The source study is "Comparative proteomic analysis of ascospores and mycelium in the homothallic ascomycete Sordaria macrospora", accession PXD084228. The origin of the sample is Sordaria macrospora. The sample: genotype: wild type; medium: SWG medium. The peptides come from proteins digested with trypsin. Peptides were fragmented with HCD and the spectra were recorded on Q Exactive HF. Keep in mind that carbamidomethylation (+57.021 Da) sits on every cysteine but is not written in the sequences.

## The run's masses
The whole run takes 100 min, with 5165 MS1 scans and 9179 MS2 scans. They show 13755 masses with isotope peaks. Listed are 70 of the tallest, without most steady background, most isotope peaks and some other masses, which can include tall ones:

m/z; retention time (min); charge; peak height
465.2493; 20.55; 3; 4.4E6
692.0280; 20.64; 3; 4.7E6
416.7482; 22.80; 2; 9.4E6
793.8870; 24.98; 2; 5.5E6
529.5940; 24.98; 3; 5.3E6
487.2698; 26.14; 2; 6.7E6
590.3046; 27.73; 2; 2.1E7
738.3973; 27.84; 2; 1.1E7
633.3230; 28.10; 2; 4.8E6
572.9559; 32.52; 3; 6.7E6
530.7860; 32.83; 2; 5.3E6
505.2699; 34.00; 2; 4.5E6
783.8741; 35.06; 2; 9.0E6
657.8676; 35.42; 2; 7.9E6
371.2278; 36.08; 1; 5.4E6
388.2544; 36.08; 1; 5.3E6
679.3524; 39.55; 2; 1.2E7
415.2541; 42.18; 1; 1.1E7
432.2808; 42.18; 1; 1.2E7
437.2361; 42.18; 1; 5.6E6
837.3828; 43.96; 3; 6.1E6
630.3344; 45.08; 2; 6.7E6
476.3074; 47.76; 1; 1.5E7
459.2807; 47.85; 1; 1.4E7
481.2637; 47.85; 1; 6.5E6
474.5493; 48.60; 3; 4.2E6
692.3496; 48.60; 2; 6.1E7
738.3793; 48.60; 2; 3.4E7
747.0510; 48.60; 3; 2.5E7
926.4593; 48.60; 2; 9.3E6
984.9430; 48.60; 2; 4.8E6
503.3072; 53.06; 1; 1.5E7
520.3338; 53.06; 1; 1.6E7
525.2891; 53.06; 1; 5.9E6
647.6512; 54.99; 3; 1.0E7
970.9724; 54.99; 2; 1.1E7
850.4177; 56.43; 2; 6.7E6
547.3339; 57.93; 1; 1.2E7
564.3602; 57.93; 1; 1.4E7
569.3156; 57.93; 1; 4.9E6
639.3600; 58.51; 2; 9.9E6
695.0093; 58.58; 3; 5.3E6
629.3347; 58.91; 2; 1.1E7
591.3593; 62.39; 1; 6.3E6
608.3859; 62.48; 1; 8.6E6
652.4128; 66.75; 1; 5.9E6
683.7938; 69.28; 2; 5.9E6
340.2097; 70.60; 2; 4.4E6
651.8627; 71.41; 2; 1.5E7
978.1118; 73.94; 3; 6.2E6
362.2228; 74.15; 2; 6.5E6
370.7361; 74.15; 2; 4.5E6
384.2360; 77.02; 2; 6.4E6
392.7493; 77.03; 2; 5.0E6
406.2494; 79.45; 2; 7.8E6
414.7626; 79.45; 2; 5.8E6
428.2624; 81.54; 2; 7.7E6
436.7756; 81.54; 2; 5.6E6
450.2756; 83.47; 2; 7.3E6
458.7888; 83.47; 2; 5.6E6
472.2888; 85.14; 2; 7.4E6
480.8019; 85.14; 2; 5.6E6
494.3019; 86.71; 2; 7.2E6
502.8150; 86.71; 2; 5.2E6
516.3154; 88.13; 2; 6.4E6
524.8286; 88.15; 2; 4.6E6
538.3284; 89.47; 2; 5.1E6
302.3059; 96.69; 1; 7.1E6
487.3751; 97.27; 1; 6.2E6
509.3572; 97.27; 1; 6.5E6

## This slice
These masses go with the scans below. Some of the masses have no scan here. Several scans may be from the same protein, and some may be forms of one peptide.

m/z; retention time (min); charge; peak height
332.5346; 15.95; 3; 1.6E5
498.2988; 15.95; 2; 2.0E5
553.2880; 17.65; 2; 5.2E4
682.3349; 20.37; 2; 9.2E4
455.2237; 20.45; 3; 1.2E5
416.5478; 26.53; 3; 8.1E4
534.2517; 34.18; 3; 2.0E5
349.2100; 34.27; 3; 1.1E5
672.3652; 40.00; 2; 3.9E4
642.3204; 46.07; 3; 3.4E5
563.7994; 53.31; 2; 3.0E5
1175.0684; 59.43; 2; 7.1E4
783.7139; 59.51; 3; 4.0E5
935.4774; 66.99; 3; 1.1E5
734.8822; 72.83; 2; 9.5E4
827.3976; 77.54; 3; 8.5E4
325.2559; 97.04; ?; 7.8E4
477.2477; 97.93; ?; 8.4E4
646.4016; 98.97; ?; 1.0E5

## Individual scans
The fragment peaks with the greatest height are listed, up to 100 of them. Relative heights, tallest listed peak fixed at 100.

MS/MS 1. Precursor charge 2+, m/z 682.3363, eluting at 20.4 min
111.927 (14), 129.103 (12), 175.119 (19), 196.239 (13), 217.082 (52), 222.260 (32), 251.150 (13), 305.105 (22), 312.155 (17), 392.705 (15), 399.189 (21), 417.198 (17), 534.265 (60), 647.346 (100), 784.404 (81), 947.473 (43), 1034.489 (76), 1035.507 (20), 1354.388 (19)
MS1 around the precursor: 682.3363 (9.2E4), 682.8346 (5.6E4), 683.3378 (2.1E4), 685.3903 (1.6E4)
Putative peptide: DTISYHLNSASR
Confidence in the match: secure
Source protein: Presequence protease, mitochondrial (SMACR_03974, A0A8S9A2H5)
Matched peaks:
175.119: y(1)
217.082: b(2)
251.150: HL internal
312.155: b(3)-H2O
392.705: y(7)++
399.189: b(4)-H2O
417.198: b(4)
534.265: y(5)
647.346: y(6)
784.404: y(7)
947.473: y(8)
1034.489: y(9)

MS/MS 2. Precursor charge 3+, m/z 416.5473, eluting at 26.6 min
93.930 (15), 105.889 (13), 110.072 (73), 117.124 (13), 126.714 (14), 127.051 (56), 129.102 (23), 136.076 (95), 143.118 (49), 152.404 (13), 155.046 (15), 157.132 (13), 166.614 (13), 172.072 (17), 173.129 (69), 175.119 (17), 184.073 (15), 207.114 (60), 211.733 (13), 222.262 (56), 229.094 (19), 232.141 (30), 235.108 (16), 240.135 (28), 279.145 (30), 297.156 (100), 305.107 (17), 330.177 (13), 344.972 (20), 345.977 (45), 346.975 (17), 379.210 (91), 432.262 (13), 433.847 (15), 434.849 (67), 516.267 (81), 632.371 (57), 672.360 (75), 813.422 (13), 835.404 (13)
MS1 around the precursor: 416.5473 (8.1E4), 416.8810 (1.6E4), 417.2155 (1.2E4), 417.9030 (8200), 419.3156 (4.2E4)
Putative peptide: GNGLAYGVHFGR
Confidence in the match: secure
Source protein: Presequence protease, mitochondrial (SMACR_03974, A0A8S9A2H5)
Matched peaks:
110.072: immonium H
136.076: immonium Y
155.046: b(2)-NH3
172.072: b(2)
175.119: y(1)
229.094: b(3)
232.141: y(2)
379.210: y(3)
516.267: y(4)
672.360: y(6)

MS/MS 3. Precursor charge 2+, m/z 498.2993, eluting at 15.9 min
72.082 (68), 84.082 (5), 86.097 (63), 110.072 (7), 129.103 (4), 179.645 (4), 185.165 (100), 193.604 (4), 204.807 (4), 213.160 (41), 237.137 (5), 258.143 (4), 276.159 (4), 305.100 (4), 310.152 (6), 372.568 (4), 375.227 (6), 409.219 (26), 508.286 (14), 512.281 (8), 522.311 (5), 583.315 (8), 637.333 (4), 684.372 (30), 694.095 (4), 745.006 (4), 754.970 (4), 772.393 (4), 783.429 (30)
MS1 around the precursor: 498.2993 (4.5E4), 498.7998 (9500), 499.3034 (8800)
Putative peptide: VLVTAHVEK
Confidence in the match: secure
Source protein: Presequence protease, mitochondrial (SMACR_03974, A0A8S9A2H5)
Matched peaks:
72.082: immonium V
84.082: immonium K-NH3
86.097: immonium L/I
110.072: immonium H
129.103: y(1)-H2O
185.165: a(2)
213.160: b(2)
237.137: HV internal
258.143: y(2)-H2O
276.159: y(2)
310.152: TAH internal
375.227: y(3)
409.219: VTAH internal
512.281: y(4)
583.315: y(5)
684.372: y(6)
783.429: y(7)

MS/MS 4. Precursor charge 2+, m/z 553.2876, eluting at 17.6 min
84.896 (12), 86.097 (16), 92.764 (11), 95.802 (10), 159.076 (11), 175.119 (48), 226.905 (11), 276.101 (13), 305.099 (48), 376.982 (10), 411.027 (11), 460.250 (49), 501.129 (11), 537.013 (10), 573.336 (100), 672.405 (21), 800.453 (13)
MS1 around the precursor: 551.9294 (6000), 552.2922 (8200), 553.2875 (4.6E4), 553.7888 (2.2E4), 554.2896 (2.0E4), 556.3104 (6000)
Putative peptide: TGM(ox)QVIVADR
Confidence in the match: secure
Source protein: Presequence protease, mitochondrial (SMACR_03974, A0A8S9A2H5)
Matched peaks:
86.097: immonium L/I
159.076: b(2)
175.119: y(1)
276.101: M(ox)Q internal
460.250: y(4)
573.336: y(5)
672.405: y(6)
800.453: y(7)

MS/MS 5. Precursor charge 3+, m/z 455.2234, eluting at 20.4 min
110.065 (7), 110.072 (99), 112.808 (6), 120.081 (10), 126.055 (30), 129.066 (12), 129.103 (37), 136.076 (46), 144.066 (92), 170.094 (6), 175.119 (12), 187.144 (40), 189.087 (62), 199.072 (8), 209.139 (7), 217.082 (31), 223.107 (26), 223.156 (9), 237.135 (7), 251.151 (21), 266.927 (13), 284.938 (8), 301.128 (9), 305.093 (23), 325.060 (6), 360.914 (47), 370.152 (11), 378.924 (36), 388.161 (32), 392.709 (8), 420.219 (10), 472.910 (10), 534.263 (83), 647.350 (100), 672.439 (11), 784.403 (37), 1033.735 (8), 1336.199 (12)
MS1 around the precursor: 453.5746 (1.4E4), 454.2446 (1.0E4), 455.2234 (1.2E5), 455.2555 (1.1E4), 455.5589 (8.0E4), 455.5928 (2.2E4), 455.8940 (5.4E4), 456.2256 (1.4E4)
Same neutral mass as scan 1, at another charge and at about the same time. The peaks in common include scan 1's b(2), y(1), y(5), y(6), y(7) and y(7)++.
Putative peptide: DTISYHLNSASR
Confidence in the match: secure
Source protein: Presequence protease, mitochondrial (SMACR_03974, A0A8S9A2H5)
Matched peaks:
110.072: immonium H
136.076: immonium Y
175.119: y(1)
189.087: a(2)
199.072: b(2)-H2O
217.082: b(2)
223.156: HL-CO internal
251.151: HL internal
301.128: YH internal
370.152: SYH-H2O internal
388.161: SYH internal
392.709: y(7)++
420.219: y(4)
534.263: y(5)
647.350: y(6)
784.403: y(7)

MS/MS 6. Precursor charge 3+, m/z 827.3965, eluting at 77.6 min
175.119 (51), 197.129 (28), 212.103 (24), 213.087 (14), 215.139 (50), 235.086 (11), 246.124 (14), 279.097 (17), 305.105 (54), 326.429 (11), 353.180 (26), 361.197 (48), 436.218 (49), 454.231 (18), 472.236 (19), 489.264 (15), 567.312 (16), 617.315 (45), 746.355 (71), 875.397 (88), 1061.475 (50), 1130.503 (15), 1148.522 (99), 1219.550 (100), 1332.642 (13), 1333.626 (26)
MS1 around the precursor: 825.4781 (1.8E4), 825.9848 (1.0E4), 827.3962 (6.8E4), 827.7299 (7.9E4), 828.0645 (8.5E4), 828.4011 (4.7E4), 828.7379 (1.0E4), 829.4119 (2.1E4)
Putative peptide: ELQTLGEYDVIASWEEQQWR
Confidence in the match: secure
Source protein: Presequence protease, mitochondrial (SMACR_03974, A0A8S9A2H5)
Matched peaks:
175.119: y(1)
215.139: a(2)
279.097: YD internal
353.180: b(3)-H2O
361.197: y(2)
454.231: b(4)-H2O
472.236: b(4)
489.264: y(3)
567.312: b(5)-H2O
617.315: y(4)
746.355: y(5)
875.397: y(6)
1061.475: y(7)
1130.503: y(8)-H2O
1148.522: y(8)
1219.550: y(9)
1332.642: b(12)

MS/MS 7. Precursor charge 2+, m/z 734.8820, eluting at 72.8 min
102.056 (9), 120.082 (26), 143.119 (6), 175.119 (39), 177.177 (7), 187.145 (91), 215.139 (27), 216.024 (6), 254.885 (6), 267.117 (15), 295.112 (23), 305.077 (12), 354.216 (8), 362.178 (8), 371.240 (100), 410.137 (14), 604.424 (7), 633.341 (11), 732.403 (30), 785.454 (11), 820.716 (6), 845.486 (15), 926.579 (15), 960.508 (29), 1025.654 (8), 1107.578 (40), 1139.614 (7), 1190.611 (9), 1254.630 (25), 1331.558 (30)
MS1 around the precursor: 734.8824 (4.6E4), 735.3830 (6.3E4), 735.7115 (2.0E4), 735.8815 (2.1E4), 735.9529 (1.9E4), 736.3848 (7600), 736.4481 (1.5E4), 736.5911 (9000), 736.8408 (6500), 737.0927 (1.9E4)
Putative peptide: TLM(ox)FDIVFDPVR
Confidence in the match: secure
Source protein: Presequence protease, mitochondrial (SMACR_03974, A0A8S9A2H5)
Matched peaks:
120.082: immonium F
175.119: y(1)
187.145: a(2)
215.139: b(2)
267.117: M(ox)F-CO internal
295.112: M(ox)F internal
354.216: y(3)-NH3
362.178: b(3)
371.240: y(3)
410.137: M(ox)FD internal
633.341: y(5)
732.403: y(6)
845.486: y(7)
960.508: y(8)
1107.578: y(9)
1254.630: y(10)

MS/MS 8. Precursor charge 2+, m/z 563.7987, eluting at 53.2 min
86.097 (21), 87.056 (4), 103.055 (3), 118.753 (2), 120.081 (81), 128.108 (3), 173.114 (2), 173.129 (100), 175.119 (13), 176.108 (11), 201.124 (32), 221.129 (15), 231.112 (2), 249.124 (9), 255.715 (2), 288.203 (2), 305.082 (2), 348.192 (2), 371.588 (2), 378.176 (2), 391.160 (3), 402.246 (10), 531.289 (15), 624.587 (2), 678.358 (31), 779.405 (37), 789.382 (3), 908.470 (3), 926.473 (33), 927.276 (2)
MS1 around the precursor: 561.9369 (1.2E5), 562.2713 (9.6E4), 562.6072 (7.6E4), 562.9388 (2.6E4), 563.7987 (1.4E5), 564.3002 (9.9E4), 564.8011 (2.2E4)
Putative peptide: SLFTFENLR
Confidence in the match: secure
Source protein: Presequence protease, mitochondrial (SMACR_03974, A0A8S9A2H5)
Matched peaks:
86.097: immonium L/I
87.056: immonium N
120.081: immonium F
173.129: a(2)
175.119: y(1)
201.124: b(2)
221.129: FT-CO internal
231.112: FT-H2O internal
249.124: FT internal
288.203: y(2)
348.192: b(3)
391.160: FEN internal
402.246: y(3)
531.289: y(4)
678.358: y(5)
779.405: y(6)
908.470: y(7)-H2O
926.473: y(7)

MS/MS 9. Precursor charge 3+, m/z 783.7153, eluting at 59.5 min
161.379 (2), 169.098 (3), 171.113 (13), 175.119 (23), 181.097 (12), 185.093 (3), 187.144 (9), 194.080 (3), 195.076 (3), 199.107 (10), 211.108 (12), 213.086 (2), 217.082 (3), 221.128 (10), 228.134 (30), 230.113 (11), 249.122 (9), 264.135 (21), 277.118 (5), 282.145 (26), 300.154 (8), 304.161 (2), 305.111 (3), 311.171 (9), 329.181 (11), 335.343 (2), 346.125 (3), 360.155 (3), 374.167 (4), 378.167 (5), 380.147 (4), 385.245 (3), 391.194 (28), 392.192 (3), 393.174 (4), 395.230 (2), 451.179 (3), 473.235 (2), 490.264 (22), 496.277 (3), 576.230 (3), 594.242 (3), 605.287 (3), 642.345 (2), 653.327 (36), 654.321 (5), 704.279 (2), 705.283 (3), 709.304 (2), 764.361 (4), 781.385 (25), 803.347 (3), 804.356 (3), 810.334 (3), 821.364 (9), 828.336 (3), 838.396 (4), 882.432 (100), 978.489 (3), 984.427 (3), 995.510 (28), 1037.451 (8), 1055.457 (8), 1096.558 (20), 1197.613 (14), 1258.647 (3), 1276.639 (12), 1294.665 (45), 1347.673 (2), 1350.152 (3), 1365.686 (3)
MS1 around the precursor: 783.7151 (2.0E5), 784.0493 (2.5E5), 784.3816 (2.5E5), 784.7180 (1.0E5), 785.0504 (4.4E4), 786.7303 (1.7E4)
Putative peptide: VQTFETDYAPTTITQYVSER
Confidence in the match: secure
Source protein: Presequence protease, mitochondrial (SMACR_03974, A0A8S9A2H5)
Matched peaks:
169.098: AP internal
171.113: PT-CO internal
175.119: y(1)
181.097: PT-H2O internal
199.107: PT internal
211.108: b(2)-NH3
217.082: TD internal
221.128: TF-CO internal
228.134: b(2)
230.113: QT internal
249.122: TF internal
277.118: FE internal
282.145: PTT-H2O internal
300.154: PTT internal
304.161: y(2)
311.171: b(3)-H2O
329.181: b(3)
346.125: ETD internal
360.155: TFE-H2O internal
374.167: y(3)-NH3
378.167: TFE internal
380.147: TDY internal
391.194: y(3)
393.174: TQY internal
451.179: TDYA internal
473.235: y(4)-NH3
490.264: y(4)
605.287: b(5)
642.345: PTTITQ internal
653.327: y(5)
764.361: y(6)-NH3
781.385: y(6)
803.347: b(7)-H2O
804.356: b(7)-NH3
821.364: b(7)
882.432: y(7)
978.489: y(8)-NH3
984.427: b(8)
995.510: y(8)
1037.451: b(9)-H2O
1055.457: b(9)
1096.558: y(9)
1197.613: y(10)
1276.639: y(11)-H2O
1294.665: y(11)
1347.673: y(12)-H2O
1365.686: y(12)

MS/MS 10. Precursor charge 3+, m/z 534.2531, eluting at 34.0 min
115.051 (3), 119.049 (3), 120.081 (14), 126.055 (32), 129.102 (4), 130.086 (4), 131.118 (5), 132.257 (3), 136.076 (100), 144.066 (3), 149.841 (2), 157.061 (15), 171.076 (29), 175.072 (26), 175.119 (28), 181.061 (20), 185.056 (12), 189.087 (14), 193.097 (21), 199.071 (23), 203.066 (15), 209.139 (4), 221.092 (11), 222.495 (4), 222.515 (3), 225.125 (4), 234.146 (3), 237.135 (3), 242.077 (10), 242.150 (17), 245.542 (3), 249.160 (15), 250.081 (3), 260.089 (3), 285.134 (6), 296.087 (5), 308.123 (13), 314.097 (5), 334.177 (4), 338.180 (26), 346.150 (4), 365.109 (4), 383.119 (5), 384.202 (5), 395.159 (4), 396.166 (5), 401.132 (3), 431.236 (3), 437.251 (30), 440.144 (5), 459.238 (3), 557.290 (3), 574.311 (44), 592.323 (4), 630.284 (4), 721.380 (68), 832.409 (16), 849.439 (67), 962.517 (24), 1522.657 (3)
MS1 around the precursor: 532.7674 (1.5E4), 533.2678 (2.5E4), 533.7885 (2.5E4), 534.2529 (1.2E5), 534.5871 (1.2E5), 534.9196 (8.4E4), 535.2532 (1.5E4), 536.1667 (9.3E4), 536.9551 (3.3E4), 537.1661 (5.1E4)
Putative peptide: ESDSGYIQFHVYR
Confidence in the match: secure
Source protein: Presequence protease, mitochondrial (SMACR_03974, A0A8S9A2H5)
Matched peaks:
120.081: immonium F
136.076: immonium Y
175.072: SD-CO internal
175.119: y(1)
185.056: SD-H2O internal
189.087: a(2)
193.097: GY-CO internal
199.071: b(2)-H2O
203.066: SD internal
209.139: HV-CO internal
221.092: GY internal
237.135: HV internal
242.077: DSG-H2O internal
242.150: IQ internal
260.089: DSG internal
285.134: FH internal
308.123: SGY internal
314.097: b(3)-H2O
334.177: GYI internal
338.180: y(2)
384.202: FHV internal
401.132: b(4)-H2O
437.251: y(3)
557.290: y(4)-NH3
574.311: y(4)
721.380: y(5)
832.409: y(6)-NH3
849.439: y(6)
962.517: y(7)

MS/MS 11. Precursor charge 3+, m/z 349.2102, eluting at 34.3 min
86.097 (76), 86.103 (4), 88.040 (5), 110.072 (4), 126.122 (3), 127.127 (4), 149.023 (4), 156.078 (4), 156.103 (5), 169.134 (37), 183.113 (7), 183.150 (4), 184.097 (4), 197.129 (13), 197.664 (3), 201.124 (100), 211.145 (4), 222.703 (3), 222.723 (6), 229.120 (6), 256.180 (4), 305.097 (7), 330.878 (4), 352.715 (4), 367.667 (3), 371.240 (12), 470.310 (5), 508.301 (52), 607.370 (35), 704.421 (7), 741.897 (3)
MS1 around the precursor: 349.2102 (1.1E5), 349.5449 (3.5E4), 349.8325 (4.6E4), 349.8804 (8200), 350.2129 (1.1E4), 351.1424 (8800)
Putative peptide: DLLPVVRPH
Confidence in the match: secure
Source protein: Presequence protease, mitochondrial (SMACR_03974, A0A8S9A2H5)
Matched peaks:
86.097: immonium L/I
88.040: a(1)
110.072: immonium H
156.078: y(1)
169.134: PV-CO internal
183.150: LP-CO internal
197.129: PV internal
201.124: a(2)
211.145: LP internal
229.120: b(2)
256.180: VR internal
352.715: y(6)++
508.301: y(4)
607.370: y(5)
704.421: y(6)

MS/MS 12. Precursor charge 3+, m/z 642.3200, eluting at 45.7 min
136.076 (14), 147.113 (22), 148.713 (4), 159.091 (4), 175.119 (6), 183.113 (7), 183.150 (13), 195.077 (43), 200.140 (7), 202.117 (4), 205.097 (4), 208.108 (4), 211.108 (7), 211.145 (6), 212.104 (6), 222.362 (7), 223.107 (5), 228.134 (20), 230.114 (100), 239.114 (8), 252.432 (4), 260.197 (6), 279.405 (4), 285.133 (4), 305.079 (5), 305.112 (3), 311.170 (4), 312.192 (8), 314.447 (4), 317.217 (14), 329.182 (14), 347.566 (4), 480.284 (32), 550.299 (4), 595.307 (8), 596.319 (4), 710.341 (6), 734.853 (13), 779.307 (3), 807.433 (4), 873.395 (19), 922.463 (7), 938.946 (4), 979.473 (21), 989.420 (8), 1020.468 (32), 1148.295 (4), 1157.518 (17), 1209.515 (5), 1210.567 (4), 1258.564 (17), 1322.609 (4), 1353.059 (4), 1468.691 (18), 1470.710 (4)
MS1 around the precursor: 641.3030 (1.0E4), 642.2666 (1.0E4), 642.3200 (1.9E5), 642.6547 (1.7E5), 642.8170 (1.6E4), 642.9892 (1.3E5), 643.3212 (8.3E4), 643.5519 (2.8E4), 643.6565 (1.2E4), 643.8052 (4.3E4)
Putative peptide: TQVQPLTHFYDDYGLK
Confidence in the match: secure
Source protein: Presequence protease, mitochondrial (SMACR_03974, A0A8S9A2H5)
Matched peaks:
136.076: immonium Y
147.113: y(1)
183.150: PL-CO internal
200.140: QV-CO internal
202.117: a(2)
211.145: PL internal
212.104: b(2)-H2O
228.134: QV internal
230.114: b(2)
239.114: TH internal
260.197: y(2)
285.133: HF internal
311.170: b(3)-H2O
312.192: PLT internal
317.217: y(3)
329.182: b(3)
480.284: y(4)
595.307: y(5)
596.319: PLTHF internal
710.341: y(6)
734.853: y(12)++
873.395: y(7)
1020.468: y(8)
1157.518: y(9)
1258.564: y(10)
1468.691: y(12)

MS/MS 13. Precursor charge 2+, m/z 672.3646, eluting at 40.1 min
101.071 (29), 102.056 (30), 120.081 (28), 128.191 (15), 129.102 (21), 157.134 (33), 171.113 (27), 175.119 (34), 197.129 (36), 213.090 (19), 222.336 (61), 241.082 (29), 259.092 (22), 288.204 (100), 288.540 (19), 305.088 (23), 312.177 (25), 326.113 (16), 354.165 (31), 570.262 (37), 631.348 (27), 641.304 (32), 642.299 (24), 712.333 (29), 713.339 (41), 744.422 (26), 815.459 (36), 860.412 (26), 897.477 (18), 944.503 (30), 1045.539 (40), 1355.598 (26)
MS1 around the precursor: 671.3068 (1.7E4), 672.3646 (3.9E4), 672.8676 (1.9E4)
Putative peptide: LGQTEAIVEDLR
Confidence in the match: secure
Source protein: CAP-Gly domain-containing protein (SMACR_07211, A0A8S8ZTB6)
Matched peaks:
101.071: immonium Q
102.056: immonium E
171.113: b(2)
175.119: y(1)
288.204: y(2)
631.348: y(5)
744.422: y(6)
815.459: y(7)
944.503: y(8)
1045.539: y(9)

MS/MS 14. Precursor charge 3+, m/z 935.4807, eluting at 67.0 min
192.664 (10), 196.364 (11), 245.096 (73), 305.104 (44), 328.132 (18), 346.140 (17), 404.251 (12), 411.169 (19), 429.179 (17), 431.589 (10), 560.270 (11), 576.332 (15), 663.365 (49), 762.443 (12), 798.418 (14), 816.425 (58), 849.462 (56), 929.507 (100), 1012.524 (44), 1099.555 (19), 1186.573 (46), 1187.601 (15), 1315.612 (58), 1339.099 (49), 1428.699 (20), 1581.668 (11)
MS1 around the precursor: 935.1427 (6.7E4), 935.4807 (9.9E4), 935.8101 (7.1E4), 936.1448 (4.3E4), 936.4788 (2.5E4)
Putative peptide: APGSFGSVIIPM(ox)TTLESSYSVSTASGIK with an M+1 precursor
Confidence in the match: probable
Source protein: Presequence protease, mitochondrial (SMACR_03974, A0A8S9A2H5)
Matched peaks:
245.096: PM(ox) internal
328.132: PM(ox)T-H2O internal
346.140: PM(ox)T internal
404.251: y(4)
560.270: PM(ox)TTL internal
576.332: y(6)
663.365: y(7)
762.443: y(8)
798.418: b(9)-H2O
816.425: b(9)
849.462: y(9)
929.507: b(10)
1012.524: y(10)
1099.555: y(11)
1186.573: y(12)
1315.612: y(13)
1428.699: y(14)

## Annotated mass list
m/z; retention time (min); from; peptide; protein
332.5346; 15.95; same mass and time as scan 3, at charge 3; VLVTAHVEK; Presequence protease, mitochondrial (A0A8S9A2H5)
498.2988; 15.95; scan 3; VLVTAHVEK; Presequence protease, mitochondrial (A0A8S9A2H5)
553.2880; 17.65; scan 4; TGM(ox)QVIVADR; Presequence protease, mitochondrial (A0A8S9A2H5)
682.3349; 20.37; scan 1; DTISYHLNSASR; Presequence protease, mitochondrial (A0A8S9A2H5)
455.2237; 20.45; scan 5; DTISYHLNSASR; Presequence protease, mitochondrial (A0A8S9A2H5)
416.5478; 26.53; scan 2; GNGLAYGVHFGR; Presequence protease, mitochondrial (A0A8S9A2H5)
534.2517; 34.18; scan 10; ESDSGYIQFHVYR; Presequence protease, mitochondrial (A0A8S9A2H5)
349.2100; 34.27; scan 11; DLLPVVRPH; Presequence protease, mitochondrial (A0A8S9A2H5)
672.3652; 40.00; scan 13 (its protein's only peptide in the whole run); LGQTEAIVEDLR; CAP-Gly domain-containing protein (A0A8S8ZTB6) (rests on one peptide)
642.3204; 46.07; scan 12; TQVQPLTHFYDDYGLK; Presequence protease, mitochondrial (A0A8S9A2H5)
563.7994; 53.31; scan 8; SLFTFENLR; Presequence protease, mitochondrial (A0A8S9A2H5)
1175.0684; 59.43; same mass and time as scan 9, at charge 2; VQTFETDYAPTTITQYVSER; Presequence protease, mitochondrial (A0A8S9A2H5)
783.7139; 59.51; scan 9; VQTFETDYAPTTITQYVSER; Presequence protease, mitochondrial (A0A8S9A2H5)
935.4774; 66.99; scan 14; APGSFGSVIIPM(ox)TTLESSYSVSTASGIK with an M+1 precursor; Presequence protease, mitochondrial (A0A8S9A2H5)
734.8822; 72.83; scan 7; TLM(ox)FDIVFDPVR; Presequence protease, mitochondrial (A0A8S9A2H5)
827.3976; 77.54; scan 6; ELQTLGEYDVIASWEEQQWR; Presequence protease, mitochondrial (A0A8S9A2H5)
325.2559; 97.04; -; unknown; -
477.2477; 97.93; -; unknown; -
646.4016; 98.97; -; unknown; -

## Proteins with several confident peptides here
- Scans 1, 2, 3, 4, 5, 6, 7, 8, 9, 10, 11, 12 and 14: 12 peptides of Presequence protease, mitochondrial (SMACR_03974, A0A8S9A2H5). These scans cover residues 10-39, 418-437, 617-628, 655-666, 740-757, 779-787, 796-823, 853-877 and 1003-1018 of its 1065 residues.